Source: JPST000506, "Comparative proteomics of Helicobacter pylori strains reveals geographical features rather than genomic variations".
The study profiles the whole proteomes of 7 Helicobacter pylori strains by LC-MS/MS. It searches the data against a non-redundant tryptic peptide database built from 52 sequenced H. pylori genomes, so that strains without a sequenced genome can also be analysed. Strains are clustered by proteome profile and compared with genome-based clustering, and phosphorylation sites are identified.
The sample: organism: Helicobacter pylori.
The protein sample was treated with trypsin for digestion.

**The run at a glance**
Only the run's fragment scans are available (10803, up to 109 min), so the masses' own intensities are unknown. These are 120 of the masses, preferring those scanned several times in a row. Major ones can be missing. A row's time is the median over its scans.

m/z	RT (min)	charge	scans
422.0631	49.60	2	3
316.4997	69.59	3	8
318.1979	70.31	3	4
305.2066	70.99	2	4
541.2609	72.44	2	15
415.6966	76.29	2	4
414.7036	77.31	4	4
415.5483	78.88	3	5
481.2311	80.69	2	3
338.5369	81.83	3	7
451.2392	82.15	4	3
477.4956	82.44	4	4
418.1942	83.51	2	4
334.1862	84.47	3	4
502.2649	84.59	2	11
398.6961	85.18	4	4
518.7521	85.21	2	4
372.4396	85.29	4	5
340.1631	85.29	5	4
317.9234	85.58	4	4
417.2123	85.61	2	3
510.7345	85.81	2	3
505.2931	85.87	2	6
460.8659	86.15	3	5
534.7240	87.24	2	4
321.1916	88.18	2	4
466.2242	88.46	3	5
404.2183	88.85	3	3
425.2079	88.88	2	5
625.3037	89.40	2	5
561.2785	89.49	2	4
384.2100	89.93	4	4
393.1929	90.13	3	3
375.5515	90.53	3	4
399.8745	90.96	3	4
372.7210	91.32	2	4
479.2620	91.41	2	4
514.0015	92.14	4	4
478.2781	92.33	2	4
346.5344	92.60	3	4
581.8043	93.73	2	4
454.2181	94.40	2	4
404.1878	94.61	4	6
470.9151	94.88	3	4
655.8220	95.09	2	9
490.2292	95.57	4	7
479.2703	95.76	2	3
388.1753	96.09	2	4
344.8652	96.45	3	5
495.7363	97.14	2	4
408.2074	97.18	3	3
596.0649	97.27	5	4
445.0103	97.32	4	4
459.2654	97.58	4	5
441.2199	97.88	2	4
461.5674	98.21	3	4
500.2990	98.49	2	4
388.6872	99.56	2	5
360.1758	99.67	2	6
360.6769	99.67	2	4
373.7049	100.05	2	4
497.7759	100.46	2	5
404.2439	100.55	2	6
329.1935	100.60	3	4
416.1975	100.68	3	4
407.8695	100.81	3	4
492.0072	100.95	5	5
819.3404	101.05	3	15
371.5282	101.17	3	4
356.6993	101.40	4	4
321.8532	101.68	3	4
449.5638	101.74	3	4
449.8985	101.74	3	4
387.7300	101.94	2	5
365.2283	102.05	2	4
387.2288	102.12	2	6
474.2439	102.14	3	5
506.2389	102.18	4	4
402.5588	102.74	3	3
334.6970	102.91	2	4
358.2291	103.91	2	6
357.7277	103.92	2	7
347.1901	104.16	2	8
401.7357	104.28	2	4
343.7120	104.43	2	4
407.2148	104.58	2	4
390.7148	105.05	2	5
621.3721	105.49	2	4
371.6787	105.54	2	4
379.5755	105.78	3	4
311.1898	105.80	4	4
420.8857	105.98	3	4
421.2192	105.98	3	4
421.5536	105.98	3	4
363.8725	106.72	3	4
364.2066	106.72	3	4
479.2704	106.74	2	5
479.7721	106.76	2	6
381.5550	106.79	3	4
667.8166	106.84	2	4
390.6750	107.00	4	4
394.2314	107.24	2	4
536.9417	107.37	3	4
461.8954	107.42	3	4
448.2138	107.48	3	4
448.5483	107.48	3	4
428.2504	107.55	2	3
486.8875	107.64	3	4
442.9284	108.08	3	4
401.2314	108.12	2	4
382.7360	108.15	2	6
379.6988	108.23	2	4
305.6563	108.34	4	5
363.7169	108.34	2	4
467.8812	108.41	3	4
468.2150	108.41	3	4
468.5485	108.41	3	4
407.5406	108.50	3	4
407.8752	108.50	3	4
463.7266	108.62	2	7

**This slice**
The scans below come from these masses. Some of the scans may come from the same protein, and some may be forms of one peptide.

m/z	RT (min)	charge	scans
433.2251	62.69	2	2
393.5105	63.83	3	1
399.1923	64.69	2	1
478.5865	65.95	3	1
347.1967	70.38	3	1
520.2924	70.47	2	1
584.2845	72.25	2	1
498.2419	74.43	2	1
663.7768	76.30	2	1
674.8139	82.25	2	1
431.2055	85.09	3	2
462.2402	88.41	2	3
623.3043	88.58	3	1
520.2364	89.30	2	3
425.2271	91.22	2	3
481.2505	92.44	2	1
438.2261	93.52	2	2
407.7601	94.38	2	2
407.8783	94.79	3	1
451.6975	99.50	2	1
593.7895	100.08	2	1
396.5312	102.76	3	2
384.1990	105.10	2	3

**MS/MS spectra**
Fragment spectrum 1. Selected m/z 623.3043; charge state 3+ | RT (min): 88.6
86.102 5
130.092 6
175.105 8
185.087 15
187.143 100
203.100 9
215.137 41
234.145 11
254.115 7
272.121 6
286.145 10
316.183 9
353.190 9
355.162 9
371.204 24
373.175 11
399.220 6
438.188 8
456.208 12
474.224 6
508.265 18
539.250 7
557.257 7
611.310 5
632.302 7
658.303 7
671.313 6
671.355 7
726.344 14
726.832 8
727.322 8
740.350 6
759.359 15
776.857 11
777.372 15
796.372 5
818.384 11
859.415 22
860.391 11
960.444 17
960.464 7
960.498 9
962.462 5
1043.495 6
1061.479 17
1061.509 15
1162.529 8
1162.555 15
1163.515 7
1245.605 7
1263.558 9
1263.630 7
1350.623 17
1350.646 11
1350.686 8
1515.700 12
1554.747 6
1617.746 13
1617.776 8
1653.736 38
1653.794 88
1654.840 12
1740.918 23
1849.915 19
Fragment annotation: 187.143 -> a2, 1653.794 -> y15, 215.137 -> b2, 371.204 -> y3, 859.415 -> y7, 508.265 -> y4, 960.444 -> y8, 1350.623 -> y12, 1061.509 -> y9, 1162.555 -> y10, 726.344 -> y13 2+, 776.857 -> y14 2+, 818.384 -> y15-H2O 2+, 234.145 -> y2, 316.183 -> b3, 353.190 -> y3-H2O, 438.188 -> int(YHH), 1245.605 -> y11-H2O, 632.302 -> y11 2+, 1043.495 -> y9-H2O, 399.220 -> b4-H2O, 740.350 -> y6-H2O, 671.313 -> y5
Assignment: TLTTTSTTTTTSYHHSK, 99%
Protein: Outer membrane protein (HK440_04060, A0AAE7AR21)

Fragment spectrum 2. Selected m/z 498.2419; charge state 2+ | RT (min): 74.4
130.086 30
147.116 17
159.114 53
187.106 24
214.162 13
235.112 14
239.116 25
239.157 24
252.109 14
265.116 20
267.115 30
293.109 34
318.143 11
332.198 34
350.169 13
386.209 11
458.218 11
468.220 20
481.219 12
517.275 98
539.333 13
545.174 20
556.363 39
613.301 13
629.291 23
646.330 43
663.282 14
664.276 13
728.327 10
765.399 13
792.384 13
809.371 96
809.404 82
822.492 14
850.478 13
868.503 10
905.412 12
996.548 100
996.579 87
Fragment annotation: 517.275 -> y5, 809.371 -> y7, 159.114 -> a2, 332.198 -> y3, 130.086 -> y1-NH3, 187.106 -> b2, 629.291 -> y6-NH3, 350.169 -> b3
Assignment: SVYEGQANK, 50%
Protein: Tetratricopeptide repeat protein (C2842_05810, A0AAC8N121), if the peptide is right

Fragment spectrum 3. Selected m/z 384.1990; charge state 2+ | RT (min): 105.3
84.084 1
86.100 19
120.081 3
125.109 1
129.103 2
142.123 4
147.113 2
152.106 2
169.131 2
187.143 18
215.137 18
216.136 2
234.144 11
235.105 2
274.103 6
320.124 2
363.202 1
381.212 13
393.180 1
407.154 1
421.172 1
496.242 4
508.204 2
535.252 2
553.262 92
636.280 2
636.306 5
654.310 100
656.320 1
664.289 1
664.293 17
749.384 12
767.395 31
Fragment annotation: 654.310 -> y6, 553.262 -> y5, 767.395 -> precursor, 215.137 -> b2, 187.143 -> a2, 381.212 -> y3, 234.144 -> y2, 274.103 -> int(TGD), 636.306 -> y6-H2O, 496.242 -> y4, 120.081 -> imm F, 216.136 -> y2-H2O, 147.113 -> y1, 535.252 -> y5-H2O, 129.103 -> y1-H2O, 320.124 -> int(GDF), 407.154 -> int(GDFS), 363.202 -> y3-H2O, 421.172 -> int(TGDF)
Assignment: LTGDFSK, 90%; alternatively ITGDFSK, 10%
These differ only by I and L, which have the same mass.
Protein: CagA (cagA, Q8KZI3)

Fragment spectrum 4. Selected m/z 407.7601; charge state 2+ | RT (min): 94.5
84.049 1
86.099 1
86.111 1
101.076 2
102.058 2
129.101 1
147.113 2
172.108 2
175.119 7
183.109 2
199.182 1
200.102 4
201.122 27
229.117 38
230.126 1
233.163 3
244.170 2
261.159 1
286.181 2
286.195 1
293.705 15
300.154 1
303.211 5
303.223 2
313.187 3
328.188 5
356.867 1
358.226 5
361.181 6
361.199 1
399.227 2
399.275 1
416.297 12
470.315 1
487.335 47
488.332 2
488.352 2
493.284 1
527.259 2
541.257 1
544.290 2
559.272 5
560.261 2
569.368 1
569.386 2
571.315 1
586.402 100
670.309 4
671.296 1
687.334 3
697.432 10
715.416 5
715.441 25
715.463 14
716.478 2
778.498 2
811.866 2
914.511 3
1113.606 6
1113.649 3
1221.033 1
Fragment annotation: 586.402 -> y5, 487.335 -> y4, 229.117 -> b2, 201.122 -> a2, 715.441 -> y6, 293.705 -> y5 2+, 416.297 -> y3, 697.432 -> y6-H2O, 175.119 -> y1, 328.188 -> b3, 358.226 -> y6 2+, 303.211 -> y2, 399.227 -> b4, 244.170 -> y4 2+, 86.099 -> imm L/I, 399.275 -> y3-NH3, 300.154 -> int(EVA), 569.368 -> y5-NH3, 470.315 -> y4-NH3
Assignment: VEVAIKR, 99%
Protein: Small ribosomal subunit protein bS18 (rpsR, P66459)

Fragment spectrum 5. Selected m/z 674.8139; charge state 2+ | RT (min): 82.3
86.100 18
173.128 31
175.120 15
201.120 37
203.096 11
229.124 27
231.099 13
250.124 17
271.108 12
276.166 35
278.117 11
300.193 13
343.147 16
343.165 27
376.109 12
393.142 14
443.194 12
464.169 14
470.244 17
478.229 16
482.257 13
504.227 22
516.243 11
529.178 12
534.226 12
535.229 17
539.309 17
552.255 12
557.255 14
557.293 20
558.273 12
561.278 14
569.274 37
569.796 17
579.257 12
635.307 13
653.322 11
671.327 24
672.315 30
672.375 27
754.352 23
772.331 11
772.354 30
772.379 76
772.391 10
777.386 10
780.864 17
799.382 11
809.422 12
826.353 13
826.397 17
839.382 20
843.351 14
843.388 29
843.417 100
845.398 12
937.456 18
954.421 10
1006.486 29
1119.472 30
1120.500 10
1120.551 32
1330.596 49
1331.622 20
Fragment annotation: 843.417 -> y7, 201.120 -> a2, 276.166 -> y2, 1006.486 -> y8, 229.124 -> b2, 343.165 -> b3, 86.100 -> imm L/I, 826.397 -> y7-NH3, 175.120 -> y1, 393.142 -> int(DNY), 579.257 -> b10-NH3 2+, 552.255 -> y9-NH3 2+, 1120.500 -> y9
Assignment: LDNYTTNNHTR, 98%
Protein: a variant or close relative of CagA (cagA, Q8KZI3)

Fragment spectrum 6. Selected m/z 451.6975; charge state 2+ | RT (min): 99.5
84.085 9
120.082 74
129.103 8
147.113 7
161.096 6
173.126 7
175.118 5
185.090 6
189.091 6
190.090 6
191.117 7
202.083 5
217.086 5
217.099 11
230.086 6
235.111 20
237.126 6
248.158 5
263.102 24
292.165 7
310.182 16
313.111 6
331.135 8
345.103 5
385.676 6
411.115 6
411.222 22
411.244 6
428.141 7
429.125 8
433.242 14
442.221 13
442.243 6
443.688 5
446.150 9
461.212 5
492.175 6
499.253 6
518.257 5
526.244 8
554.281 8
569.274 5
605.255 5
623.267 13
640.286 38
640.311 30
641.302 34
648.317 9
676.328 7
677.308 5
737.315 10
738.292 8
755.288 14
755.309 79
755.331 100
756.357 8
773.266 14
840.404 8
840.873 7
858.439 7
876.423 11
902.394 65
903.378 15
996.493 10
Fragment annotation: 755.331 -> y6, 120.082 -> imm F, 902.394 -> precursor, 640.286 -> y5, 263.102 -> b2, 411.222 -> y3, 235.111 -> a2, 310.182 -> y2, 623.267 -> y5-NH3, 737.315 -> y6-H2O, 446.150 -> int(DNDT), 129.103 -> y1-H2O, 526.244 -> y4, 738.292 -> y6-NH3, 292.165 -> y2-H2O, 147.113 -> y1, 492.175 -> b4, 345.103 -> int(DND)
Assignment: FDNDTYK, 99%
Protein: DNA gyrase subunit B (gyrB, P55992)

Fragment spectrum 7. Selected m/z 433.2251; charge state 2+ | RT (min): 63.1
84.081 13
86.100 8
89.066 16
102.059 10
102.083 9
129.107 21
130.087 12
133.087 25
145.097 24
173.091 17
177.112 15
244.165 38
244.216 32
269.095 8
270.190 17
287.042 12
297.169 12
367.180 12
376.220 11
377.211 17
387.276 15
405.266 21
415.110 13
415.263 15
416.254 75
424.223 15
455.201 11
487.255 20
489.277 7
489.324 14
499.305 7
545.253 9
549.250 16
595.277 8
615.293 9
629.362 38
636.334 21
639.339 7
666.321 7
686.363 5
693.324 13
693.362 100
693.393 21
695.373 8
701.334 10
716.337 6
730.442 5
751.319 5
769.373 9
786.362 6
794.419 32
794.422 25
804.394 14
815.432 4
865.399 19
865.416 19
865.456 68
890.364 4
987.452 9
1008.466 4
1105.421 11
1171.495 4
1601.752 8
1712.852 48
Fragment annotation: 693.362 -> y6, 629.362 -> y6-CH4SO, 794.419 -> y7, 145.097 -> a2, 636.334 -> y5, 173.091 -> b2, 424.223 -> precursor-H2O 2+, 84.081 -> imm K-NH3, 130.087 -> y1-NH3, 376.220 -> y3, 701.334 -> b7-H2O
Assignment: ATGM[+15.9949]LTQK, 98%
Protein: CagA (cagA, Q8KZI3)

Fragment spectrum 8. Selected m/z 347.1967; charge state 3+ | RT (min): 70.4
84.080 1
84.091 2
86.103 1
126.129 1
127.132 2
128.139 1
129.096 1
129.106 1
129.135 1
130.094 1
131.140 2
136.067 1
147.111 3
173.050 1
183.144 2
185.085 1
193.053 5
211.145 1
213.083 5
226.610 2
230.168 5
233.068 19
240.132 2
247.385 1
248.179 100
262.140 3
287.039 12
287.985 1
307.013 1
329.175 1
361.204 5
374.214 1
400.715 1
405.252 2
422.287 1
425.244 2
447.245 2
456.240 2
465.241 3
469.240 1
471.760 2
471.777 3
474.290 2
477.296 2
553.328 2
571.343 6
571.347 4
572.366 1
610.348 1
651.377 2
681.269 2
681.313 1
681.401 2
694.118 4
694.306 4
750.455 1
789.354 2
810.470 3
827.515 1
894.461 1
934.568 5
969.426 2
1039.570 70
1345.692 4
Fragment annotation: 1039.570 -> precursor, 361.204 -> y3, 213.083 -> b2, 571.347 -> y5, 262.140 -> y2, 810.470 -> y7-NH3, 147.111 -> y1, 447.245 -> b8 2+, 474.290 -> y4, 471.760 -> y8 2+, 226.610 -> b4-NH3 2+, 405.252 -> y7-H2O 2+, 553.328 -> y5-H2O, 469.240 -> b4, 84.080 -> imm K-NH3
Assignment: PDQKPIVDK, 90%
Protein: CagA (cagA, Q8KZI3)

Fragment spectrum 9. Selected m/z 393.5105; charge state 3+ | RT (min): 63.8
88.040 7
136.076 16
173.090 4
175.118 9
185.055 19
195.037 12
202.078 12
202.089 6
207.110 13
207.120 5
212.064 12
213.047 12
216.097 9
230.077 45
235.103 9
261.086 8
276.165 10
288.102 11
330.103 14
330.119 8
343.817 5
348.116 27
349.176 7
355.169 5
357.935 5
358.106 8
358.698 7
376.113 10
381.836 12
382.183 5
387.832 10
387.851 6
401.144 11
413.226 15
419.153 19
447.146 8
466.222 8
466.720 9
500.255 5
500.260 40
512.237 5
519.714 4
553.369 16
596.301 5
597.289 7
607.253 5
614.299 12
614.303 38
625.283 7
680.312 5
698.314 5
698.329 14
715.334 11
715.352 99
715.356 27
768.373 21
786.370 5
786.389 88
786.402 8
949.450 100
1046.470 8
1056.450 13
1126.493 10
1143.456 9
Fragment annotation: 949.450 -> y8, 715.352 -> y6, 786.389 -> y7, 230.077 -> b2, 768.373 -> y7-H2O, 136.076 -> imm Y, 413.226 -> y3, 698.329 -> y6-NH3, 213.047 -> b2-NH3, 212.064 -> b2-H2O, 202.078 -> a2, 614.299 -> y5, 376.113 -> b3-NH3, 276.165 -> y2, 387.832 -> precursor-NH3 3+, 175.118 -> y1, 216.097 -> int(TN), 466.720 -> y8-NH3 2+, 447.146 -> b4-NH3, 466.222 -> y8-H2O 2+, 1046.470 -> y9-NH3, 349.176 -> y6-H2O 2+, 88.040 -> a1, 207.120 -> y3 2+, 596.301 -> y5-H2O, 355.169 -> y9 3+, 500.255 -> y4
Assignment: DNYATNSHTR, 99%
Protein: CagA (cagA, Q8KZI3)

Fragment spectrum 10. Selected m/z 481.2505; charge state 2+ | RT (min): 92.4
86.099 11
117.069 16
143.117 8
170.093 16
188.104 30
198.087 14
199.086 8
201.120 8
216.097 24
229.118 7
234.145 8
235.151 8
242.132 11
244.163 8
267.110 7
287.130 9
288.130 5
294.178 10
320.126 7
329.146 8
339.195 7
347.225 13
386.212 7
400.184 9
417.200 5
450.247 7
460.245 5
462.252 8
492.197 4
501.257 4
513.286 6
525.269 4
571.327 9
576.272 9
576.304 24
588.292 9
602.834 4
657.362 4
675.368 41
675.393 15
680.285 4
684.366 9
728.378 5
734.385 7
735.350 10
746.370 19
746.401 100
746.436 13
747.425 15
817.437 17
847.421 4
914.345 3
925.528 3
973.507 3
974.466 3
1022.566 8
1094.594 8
Fragment annotation: 746.401 -> y7, 675.368 -> y6, 188.104 -> a3, 576.304 -> y5, 216.097 -> b3, 817.437 -> y8, 198.087 -> b3-H2O, 347.225 -> y3, 86.099 -> imm L/I, 287.130 -> b4, 234.145 -> y2, 201.120 -> int(LS), 329.146 -> int(VND), 462.252 -> y4, 229.118 -> int(DL), 728.378 -> y7-H2O, 657.362 -> y6-H2O
Assignment: GSAAVNDLSK, 99%
Protein: a variant or close relative of CagA (cagA, Q8KZI3)

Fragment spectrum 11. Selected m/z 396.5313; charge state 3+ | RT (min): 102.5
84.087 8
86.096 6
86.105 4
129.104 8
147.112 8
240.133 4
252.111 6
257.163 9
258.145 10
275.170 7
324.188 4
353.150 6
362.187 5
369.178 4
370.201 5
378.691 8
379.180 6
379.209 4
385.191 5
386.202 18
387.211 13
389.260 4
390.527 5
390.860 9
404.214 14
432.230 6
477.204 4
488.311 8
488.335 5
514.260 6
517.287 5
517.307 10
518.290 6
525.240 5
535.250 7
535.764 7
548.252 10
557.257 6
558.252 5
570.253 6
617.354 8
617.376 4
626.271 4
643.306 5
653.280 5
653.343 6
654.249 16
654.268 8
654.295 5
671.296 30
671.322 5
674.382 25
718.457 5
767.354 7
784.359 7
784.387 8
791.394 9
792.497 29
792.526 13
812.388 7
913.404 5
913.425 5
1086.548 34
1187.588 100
Fragment annotation: 1187.588 -> precursor, 1086.548 -> y9, 671.296 -> b6, 386.202 -> y3-H2O, 404.214 -> y3, 258.145 -> y2-NH3, 517.307 -> y4, 257.163 -> y2-H2O, 390.860 -> precursor-NH3 3+, 129.104 -> y1-H2O, 147.112 -> y1, 654.268 -> b6-NH3, 784.387 -> b7, 275.170 -> y2, 767.354 -> b7-NH3, 535.250 -> y9-NH3 2+, 86.096 -> imm L/I, 432.230 -> int(FGNL), 557.257 -> b5, 390.527 -> precursor-H2O 3+, 653.280 -> b6-H2O, 913.425 -> b8
Assignment: TGH[+57.0215]FGNLEQK, 40%; alternatively [+57.0215]-TGHFGNLEQK, 35%
The fragments leave the site open.
Protein: CagA (cagA, Q8KZI3), if the peptide is right

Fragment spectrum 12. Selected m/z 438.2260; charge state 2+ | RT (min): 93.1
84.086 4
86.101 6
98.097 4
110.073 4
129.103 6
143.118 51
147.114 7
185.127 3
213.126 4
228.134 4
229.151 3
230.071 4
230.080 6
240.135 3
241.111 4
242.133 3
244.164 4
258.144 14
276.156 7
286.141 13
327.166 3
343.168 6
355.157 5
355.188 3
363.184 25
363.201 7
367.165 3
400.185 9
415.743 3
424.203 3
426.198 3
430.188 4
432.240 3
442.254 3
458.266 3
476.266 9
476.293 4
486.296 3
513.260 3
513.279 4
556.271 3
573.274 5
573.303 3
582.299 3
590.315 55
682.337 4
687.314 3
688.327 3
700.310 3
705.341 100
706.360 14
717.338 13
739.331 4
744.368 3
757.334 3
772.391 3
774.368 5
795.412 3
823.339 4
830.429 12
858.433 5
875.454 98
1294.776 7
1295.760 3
Fragment annotation: 705.341 -> y6, 875.454 -> precursor, 590.315 -> y5, 143.118 -> a1, 363.184 -> y3, 258.144 -> a2, 286.141 -> b2, 400.185 -> b3, 476.266 -> y4, 147.114 -> y1, 276.156 -> y2, 129.103 -> y1-H2O, 228.134 -> int(NL), 688.327 -> y6-NH3, 513.260 -> b4, 582.299 -> b5-H2O, 458.266 -> y4-H2O
Assignment: [+57.0215]-LDNLSEK, 45%; alternatively [+57.0215]-IDNLSEK, 45%
These differ only by I and L, which have the same mass.
Protein: CagA (cagA, Q8KZI3)

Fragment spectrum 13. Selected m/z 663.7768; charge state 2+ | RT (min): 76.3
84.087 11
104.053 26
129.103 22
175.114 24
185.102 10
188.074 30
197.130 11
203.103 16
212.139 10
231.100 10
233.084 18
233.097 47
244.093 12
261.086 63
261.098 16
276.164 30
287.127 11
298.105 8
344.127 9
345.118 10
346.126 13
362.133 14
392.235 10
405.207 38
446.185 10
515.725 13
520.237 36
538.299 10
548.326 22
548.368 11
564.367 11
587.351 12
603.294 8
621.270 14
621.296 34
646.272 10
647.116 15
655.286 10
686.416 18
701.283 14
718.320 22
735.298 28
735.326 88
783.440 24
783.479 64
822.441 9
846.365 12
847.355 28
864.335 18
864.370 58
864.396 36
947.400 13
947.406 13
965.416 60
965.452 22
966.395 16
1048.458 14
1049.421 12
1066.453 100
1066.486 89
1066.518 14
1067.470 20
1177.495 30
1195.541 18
Fragment annotation: 1066.453 -> y9, 735.326 -> y6, 261.086 -> b2, 965.416 -> y8, 864.370 -> y7, 233.097 -> a2, 405.207 -> y3, 520.237 -> y4, 621.296 -> y5, 1177.495 -> y10-H2O, 276.164 -> y2, 847.355 -> y7-NH3, 104.053 -> imm M, 203.103 -> int(TT), 362.133 -> b3, 1048.458 -> y9-H2O, 346.126 -> int(TDE), 947.406 -> y8-H2O, 244.093 -> int(EN), 846.365 -> y7-H2O, 1049.421 -> y9-NH3, 446.185 -> int(TTEN), 344.127 -> b3-H2O
Assignment: METTENTDETR, 99%
Protein: CopG family transcriptional regulator (HGK51_01155, A0ABD7CBZ3)

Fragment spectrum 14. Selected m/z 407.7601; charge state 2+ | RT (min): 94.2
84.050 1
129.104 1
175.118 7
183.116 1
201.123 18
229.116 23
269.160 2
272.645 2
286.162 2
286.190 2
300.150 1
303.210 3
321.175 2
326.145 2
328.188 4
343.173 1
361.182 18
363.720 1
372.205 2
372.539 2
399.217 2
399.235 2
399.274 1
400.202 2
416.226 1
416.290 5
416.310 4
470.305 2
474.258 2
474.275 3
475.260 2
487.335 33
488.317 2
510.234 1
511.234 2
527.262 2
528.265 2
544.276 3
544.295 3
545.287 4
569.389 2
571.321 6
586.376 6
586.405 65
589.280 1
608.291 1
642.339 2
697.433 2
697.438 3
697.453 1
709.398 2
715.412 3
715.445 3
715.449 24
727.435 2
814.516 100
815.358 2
The same precursor as scan 4 and at about the same time. The peaks in common include scan 4's b3, b4, y1, y2, y3, y4, y5 and y6.
Fragment annotation: 814.516 -> precursor, 586.405 -> y5, 487.335 -> y4, 229.116 -> b2, 201.123 -> a2, 175.118 -> y1, 416.290 -> y3, 328.188 -> b3, 303.210 -> y2, 697.438 -> y6-H2O, 715.445 -> y6, 470.305 -> y4-NH3, 399.217 -> b4, 286.190 -> y2-NH3, 399.274 -> y3-NH3
Assignment: VEVAIKR, 99%
Protein: Small ribosomal subunit protein bS18 (rpsR, P66459)

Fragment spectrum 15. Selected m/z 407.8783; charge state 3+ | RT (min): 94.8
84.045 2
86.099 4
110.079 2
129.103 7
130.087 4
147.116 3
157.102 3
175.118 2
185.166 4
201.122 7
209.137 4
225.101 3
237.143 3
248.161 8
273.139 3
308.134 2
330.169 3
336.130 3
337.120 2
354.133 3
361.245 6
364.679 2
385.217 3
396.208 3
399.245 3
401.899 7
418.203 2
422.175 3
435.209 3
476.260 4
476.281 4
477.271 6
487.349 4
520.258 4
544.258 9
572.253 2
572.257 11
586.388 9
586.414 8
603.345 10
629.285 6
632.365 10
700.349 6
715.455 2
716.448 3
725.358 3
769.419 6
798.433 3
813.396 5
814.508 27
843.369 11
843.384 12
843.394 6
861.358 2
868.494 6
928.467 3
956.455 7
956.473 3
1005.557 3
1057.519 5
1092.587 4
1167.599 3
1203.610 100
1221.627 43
Fragment annotation: 1221.627 -> precursor, 572.257 -> b5-H2O, 843.369 -> b8-H2O, 632.365 -> y6, 248.161 -> y2, 129.103 -> y1-H2O, 956.455 -> b9-H2O, 361.245 -> y3, 868.494 -> y8, 629.285 -> b6-H2O, 769.419 -> y7, 1057.519 -> b10-H2O, 476.281 -> y4, 86.099 -> imm L/I, 130.087 -> y1-NH3, 1092.587 -> y10, 147.116 -> y1, 385.217 -> y7 2+, 336.130 -> b3-H2O, 435.209 -> b4-H2O, 330.169 -> int(DIT), 1005.557 -> y9, 364.679 -> b7-H2O 2+, 84.045 -> imm E-H2O
Assignment: ESHVHGVDITK, 99%
Protein: Inosine-5'-monophosphate dehydrogenase (guaB, P56088)

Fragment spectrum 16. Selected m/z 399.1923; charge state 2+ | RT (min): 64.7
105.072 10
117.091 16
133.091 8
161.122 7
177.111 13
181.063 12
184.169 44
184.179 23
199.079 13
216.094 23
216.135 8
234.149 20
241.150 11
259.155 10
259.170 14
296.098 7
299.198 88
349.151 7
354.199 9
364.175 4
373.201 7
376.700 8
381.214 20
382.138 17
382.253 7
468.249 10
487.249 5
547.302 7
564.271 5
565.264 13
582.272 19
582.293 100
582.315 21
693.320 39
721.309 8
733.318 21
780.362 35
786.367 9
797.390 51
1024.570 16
Fragment annotation: 582.293 -> y5, 797.390 -> precursor, 693.320 -> y6-NH3, 216.094 -> b2, 381.214 -> y3, 234.149 -> y2, 565.264 -> y5-NH3, 468.249 -> y4, 216.135 -> y2-H2O, 349.151 -> int(NSF), 564.271 -> y5-H2O
Assignment: SQNSFSK, 90%
Protein: UPF0323 lipoprotein HP_0232 (HP_0232, O25018) (or a close relative)

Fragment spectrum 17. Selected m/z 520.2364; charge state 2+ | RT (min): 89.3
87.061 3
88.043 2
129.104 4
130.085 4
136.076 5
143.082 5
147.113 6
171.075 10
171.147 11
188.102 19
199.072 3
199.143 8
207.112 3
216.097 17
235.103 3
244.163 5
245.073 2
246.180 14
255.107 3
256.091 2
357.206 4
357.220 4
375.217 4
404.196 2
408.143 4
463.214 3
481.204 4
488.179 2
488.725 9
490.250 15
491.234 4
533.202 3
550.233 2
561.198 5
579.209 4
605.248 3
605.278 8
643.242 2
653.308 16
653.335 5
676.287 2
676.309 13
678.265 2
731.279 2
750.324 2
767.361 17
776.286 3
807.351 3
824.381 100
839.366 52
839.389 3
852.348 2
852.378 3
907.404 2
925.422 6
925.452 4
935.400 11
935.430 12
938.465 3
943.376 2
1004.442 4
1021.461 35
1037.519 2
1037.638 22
Fragment annotation: 824.381 -> y7, 188.102 -> a2, 216.097 -> b2, 767.361 -> y6, 653.308 -> y5, 490.250 -> y4, 246.180 -> y2, 147.113 -> y1, 925.422 -> y8, 136.076 -> imm Y, 375.217 -> y3, 130.085 -> y1-NH3, 533.202 -> b5-NH3, 776.286 -> b7-H2O, 463.214 -> y8 2+, 807.351 -> y7-NH3, 199.072 -> b2-NH3, 255.107 -> b3-H2O, 550.233 -> b5, 750.324 -> y6-NH3, 256.091 -> b3-NH3, 907.404 -> y8-H2O
Assignment: NTGNYDEVK, 99%
Protein: CagA (cagA, Q8KZI3)

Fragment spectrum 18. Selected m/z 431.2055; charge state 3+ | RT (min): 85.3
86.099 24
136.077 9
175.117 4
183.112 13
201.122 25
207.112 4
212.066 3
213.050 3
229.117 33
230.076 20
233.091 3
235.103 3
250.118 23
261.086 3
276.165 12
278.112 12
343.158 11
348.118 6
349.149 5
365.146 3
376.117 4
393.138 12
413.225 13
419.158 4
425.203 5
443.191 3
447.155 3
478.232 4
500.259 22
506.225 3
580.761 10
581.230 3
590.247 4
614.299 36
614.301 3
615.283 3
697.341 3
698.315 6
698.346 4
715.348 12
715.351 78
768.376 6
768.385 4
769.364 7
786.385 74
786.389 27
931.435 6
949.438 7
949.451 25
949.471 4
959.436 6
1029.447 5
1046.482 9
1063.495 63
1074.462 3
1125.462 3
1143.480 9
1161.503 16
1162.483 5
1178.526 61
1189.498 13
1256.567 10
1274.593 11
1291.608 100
Against scan 9, the neutral mass is about 113.09 Da heavier. Shared peaks include scan 9's y1, y2, y3, y4, y5, y6, y7 and y8. Moved by the same mass: that scan's b2 to 343.158 (b3 here).
Fragment annotation: 1291.608 -> precursor, 786.385 -> y7, 1063.495 -> y9, 1178.526 -> y10, 229.117 -> b2, 949.451 -> y8, 201.122 -> a2, 250.118 -> int(NY-CO), 500.259 -> y4, 230.076 -> int(DN), 1161.503 -> y10-NH3, 413.225 -> y3, 715.348 -> y6, 393.138 -> int(DNY), 278.112 -> int(NY), 276.165 -> y2, 343.158 -> b3, 580.761 -> y10-H2O 2+, 1046.482 -> y9-NH3, 136.077 -> imm Y, 769.364 -> y7-NH3, 768.376 -> y7-H2O, 931.435 -> y8-H2O, 698.315 -> y6-NH3, 349.149 -> int(NYA), 425.203 -> precursor-H2O 3+, 478.232 -> a4, 175.117 -> y1, 614.301 -> y5, 506.225 -> b4, 697.341 -> y6-H2O
Assignment: LDNYATNSHTR, 99%
Protein: CagA (cagA, Q8KZI3)

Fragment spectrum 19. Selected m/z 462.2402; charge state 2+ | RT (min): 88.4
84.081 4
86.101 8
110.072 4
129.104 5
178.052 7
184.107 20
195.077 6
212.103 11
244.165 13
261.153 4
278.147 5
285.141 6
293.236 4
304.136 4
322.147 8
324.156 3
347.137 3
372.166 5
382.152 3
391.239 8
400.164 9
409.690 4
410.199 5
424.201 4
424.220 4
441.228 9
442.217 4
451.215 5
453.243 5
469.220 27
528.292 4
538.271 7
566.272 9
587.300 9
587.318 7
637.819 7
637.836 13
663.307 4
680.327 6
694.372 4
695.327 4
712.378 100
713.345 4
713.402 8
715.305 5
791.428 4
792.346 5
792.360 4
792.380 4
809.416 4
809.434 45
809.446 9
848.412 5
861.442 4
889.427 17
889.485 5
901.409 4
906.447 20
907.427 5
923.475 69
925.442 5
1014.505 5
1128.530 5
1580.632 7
Fragment annotation: 712.378 -> y6, 923.475 -> precursor, 809.434 -> y7, 469.220 -> int(PSHF), 184.107 -> a2, 244.165 -> y2, 212.103 -> b2, 566.272 -> int(PPSHF), 391.239 -> y3, 195.077 -> b2-NH3, 680.327 -> b6, 453.243 -> precursor-H2O 2+, 129.104 -> y1-H2O, 372.166 -> int(SHF), 694.372 -> y6-H2O, 84.081 -> imm K-NH3, 110.072 -> imm H, 791.428 -> y7-H2O, 528.292 -> y4
Assignment: NPPSHFPK, 98%
Protein: Phosphomannomutase/phosphoglucomutase (F7209_05190, A0ABD6HJ45)

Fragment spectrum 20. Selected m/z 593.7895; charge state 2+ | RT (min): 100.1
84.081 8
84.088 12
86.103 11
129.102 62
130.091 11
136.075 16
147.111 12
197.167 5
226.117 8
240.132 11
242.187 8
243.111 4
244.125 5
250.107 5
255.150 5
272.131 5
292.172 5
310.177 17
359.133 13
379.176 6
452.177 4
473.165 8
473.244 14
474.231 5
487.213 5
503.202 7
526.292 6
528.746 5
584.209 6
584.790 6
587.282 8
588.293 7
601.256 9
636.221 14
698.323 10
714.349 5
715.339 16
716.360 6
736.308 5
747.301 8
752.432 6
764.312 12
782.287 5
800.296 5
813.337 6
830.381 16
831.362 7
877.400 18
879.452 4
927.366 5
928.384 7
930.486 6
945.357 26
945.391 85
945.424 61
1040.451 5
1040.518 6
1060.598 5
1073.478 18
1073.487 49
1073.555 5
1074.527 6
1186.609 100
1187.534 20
Fragment annotation: 945.391 -> y7, 129.102 -> y1-H2O, 1073.487 -> y8, 877.400 -> b7, 310.177 -> y2, 715.339 -> y5, 136.075 -> imm Y, 830.381 -> y6, 473.244 -> y3, 147.111 -> y1, 698.323 -> y5-NH3, 242.187 -> b2, 473.165 -> int(DDQN), 587.282 -> y4, 84.081 -> imm K-NH3, 928.384 -> y7-NH3, 584.790 -> precursor-H2O 2+, 813.337 -> y6-NH3, 487.213 -> int(KDDQ), 714.349 -> b6, 1040.451 -> b8
Assignment: IKDDQNYYK, 99%
Protein: Tetratricopeptide repeat protein (C2842_05810, A0AAC8N121)

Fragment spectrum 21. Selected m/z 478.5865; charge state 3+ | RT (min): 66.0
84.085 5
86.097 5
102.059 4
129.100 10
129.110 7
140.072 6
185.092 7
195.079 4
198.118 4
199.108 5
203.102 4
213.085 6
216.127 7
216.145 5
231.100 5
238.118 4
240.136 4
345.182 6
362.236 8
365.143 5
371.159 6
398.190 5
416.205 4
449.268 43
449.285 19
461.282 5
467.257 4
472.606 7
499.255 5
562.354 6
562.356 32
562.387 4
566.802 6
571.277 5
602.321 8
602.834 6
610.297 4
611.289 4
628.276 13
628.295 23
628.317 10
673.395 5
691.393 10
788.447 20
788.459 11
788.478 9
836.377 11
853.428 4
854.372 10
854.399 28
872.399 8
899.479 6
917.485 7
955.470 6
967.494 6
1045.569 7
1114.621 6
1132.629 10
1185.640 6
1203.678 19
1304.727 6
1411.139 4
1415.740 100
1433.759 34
Fragment annotation: 449.268 -> y4, 562.356 -> y5, 854.399 -> b8-H2O, 628.295 -> b6-H2O, 788.447 -> y7, 1203.678 -> y11, 691.393 -> y6, 1132.629 -> y10, 602.321 -> y11 2+, 872.399 -> b8, 362.236 -> y3, 1045.569 -> y9, 917.485 -> y8, 899.479 -> y8-H2O, 566.802 -> y10 2+, 1304.727 -> y12, 213.085 -> b2-H2O, 371.159 -> b4-H2O, 1114.621 -> y10-H2O, 1185.640 -> y11-H2O, 499.255 -> b5-H2O, 86.097 -> imm L/I, 231.100 -> b2, 571.277 -> b11-H2O 2+, 673.395 -> y6-H2O, 203.102 -> a2
Assignment: ETASKEPEISSKK, 99%
Protein: Sodium:calcium antiporter (HGK51_00605, A0ABD7CBC3)

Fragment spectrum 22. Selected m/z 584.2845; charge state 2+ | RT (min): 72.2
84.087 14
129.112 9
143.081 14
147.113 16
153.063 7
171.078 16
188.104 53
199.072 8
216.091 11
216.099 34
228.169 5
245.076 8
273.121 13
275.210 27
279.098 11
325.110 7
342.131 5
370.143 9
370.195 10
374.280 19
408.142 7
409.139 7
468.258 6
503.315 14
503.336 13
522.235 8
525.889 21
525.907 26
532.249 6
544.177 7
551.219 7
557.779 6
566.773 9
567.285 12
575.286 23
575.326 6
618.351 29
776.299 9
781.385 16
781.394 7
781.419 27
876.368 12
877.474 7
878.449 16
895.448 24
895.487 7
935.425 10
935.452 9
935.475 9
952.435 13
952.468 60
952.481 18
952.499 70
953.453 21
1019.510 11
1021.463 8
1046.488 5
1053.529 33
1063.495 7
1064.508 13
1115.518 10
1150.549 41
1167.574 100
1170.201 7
Against scan 17, the neutral mass is about 128.10 Da heavier. Shared peaks include that scan's b2 and y1. Shifted by that mass: scan 17's y2 to 374.280 (y3 here), y3 to 503.315 (y4 here), y4 to 618.351 (y5 here), y5 to 781.419 (y6 here), y6 to 895.448 (y7 here).
Fragment annotation: 1167.574 -> precursor, 952.468 -> y8, 188.104 -> a2, 216.099 -> b2, 1053.529 -> y9, 618.351 -> y5, 781.419 -> y6, 275.210 -> y2, 895.448 -> y7, 575.286 -> precursor-H2O 2+, 374.280 -> y3, 878.449 -> y7-NH3, 147.113 -> y1, 503.315 -> y4, 273.121 -> b3, 370.143 -> b4-NH3, 776.299 -> b7-H2O, 935.452 -> y8-NH3, 199.072 -> b2-NH3, 1021.463 -> b9, 408.142 -> int(YDE)
Assignment: NTGNYDEVKK, 99%
Protein: CagA (cagA, Q8KZI3)

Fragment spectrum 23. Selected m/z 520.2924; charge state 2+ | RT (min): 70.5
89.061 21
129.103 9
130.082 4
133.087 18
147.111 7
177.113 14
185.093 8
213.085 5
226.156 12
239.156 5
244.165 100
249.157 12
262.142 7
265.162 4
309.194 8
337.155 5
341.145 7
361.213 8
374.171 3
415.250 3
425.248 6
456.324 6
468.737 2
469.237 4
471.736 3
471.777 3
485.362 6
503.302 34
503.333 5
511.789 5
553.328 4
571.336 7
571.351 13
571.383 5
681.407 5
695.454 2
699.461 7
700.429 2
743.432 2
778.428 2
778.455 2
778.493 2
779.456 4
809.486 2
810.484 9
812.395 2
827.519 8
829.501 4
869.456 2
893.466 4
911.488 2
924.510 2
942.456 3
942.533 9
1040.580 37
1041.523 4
The same neutral mass as scan 8, at another charge and at about the same time. The peaks in common include that scan's b2, b4, y1, y2, y3 and y5.
Fragment annotation: 571.351 -> y5, 942.533 -> y8, 129.103 -> y1-H2O, 810.484 -> y7-NH3, 185.093 -> a2, 361.213 -> y3, 341.145 -> b3, 262.142 -> y2, 147.111 -> y1, 511.789 -> precursor-NH3 2+, 213.085 -> b2, 469.237 -> b4, 893.466 -> b8, 553.328 -> y5-H2O, 924.510 -> y8-H2O, 778.455 -> b7, 809.486 -> y7-H2O
Assignment: PDQKPIVDK, 99%
Protein: CagA (cagA, Q8KZI3)

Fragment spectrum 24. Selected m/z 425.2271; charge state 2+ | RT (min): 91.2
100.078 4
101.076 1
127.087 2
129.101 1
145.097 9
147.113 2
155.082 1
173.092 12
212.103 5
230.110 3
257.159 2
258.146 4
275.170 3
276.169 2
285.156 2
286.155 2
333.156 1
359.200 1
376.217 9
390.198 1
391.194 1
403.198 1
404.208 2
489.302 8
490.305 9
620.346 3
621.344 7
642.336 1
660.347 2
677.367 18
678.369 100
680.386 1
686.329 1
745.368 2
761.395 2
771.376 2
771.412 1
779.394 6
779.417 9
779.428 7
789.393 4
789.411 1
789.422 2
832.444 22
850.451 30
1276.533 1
Against scan 7, this peptide measures about 16.00 Da lighter. The peaks in common include that scan's b2 and y3. Shifted by that mass: scan 7's y5 to 620.346, y6 to 677.367.
Fragment annotation: 677.367 -> y6, 173.092 -> b2, 145.097 -> a2, 376.217 -> y3, 489.302 -> y4, 212.103 -> b3-H2O, 258.146 -> y2-NH3, 275.170 -> y2, 230.110 -> b3, 620.346 -> y5, 761.395 -> y7-NH3, 660.347 -> y6-NH3, 257.159 -> y2-H2O, 147.113 -> y1, 403.198 -> int(TGML), 686.329 -> b7-NH3, 155.082 -> b2-H2O, 129.101 -> y1-H2O
Assignment: ATGMLTQK, 99%
Protein: CagA (cagA, Q8KZI3)

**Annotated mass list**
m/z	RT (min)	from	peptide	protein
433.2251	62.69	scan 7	ATGM[+15.9949]LTQK	cagA
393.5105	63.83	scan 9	DNYATNSHTR	cagA
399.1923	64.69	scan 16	SQNSFSK	HP_0232 (or a close relative)
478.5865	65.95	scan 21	ETASKEPEISSKK	Sodium:calcium antiporter (A0ABD7CBC3)
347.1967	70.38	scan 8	PDQKPIVDK	cagA
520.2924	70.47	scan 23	PDQKPIVDK	cagA
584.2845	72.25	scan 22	NTGNYDEVKK	cagA
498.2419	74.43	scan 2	SVYEGQANK (only a guess)	Tetratricopeptide repeat protein (A0AAC8N121), if the peptide is right
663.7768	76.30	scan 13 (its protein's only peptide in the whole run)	METTENTDETR	CopG family transcriptional regulator (A0ABD7CBZ3) (rests on one peptide)
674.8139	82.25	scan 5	LDNYTTNNHTR	a variant or close relative of cagA
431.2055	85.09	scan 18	LDNYATNSHTR	cagA
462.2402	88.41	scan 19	NPPSHFPK	Phosphomannomutase/phosphoglucomutase (A0ABD6HJ45)
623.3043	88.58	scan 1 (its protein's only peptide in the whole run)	TLTTTSTTTTTSYHHSK	Outer membrane protein (A0AAE7AR21) (rests on one peptide)
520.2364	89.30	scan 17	NTGNYDEVK	cagA
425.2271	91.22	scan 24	ATGMLTQK	cagA
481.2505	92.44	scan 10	GSAAVNDLSK	a variant or close relative of cagA
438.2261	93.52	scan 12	[+57.0215]-LDNLSEK (I or L uncertain)	cagA
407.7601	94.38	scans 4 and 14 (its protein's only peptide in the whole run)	VEVAIKR	rpsR (rests on one peptide)
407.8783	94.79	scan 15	ESHVHGVDITK	guaB
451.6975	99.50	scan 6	FDNDTYK	gyrB
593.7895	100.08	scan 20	IKDDQNYYK	Tetratricopeptide repeat protein (A0AAC8N121)
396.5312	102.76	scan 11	TGH[+57.0215]FGNLEQK (only a guess)	cagA, if the peptide is right
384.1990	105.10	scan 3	LTGDFSK	cagA

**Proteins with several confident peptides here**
- Scans 3, 5, 7, 8, 9, 10, 12, 17, 18, 22, 23 and 24: 10 peptides of CagA (cagA, Q8KZI3) or of its close relatives. Scan 11 may belong here too.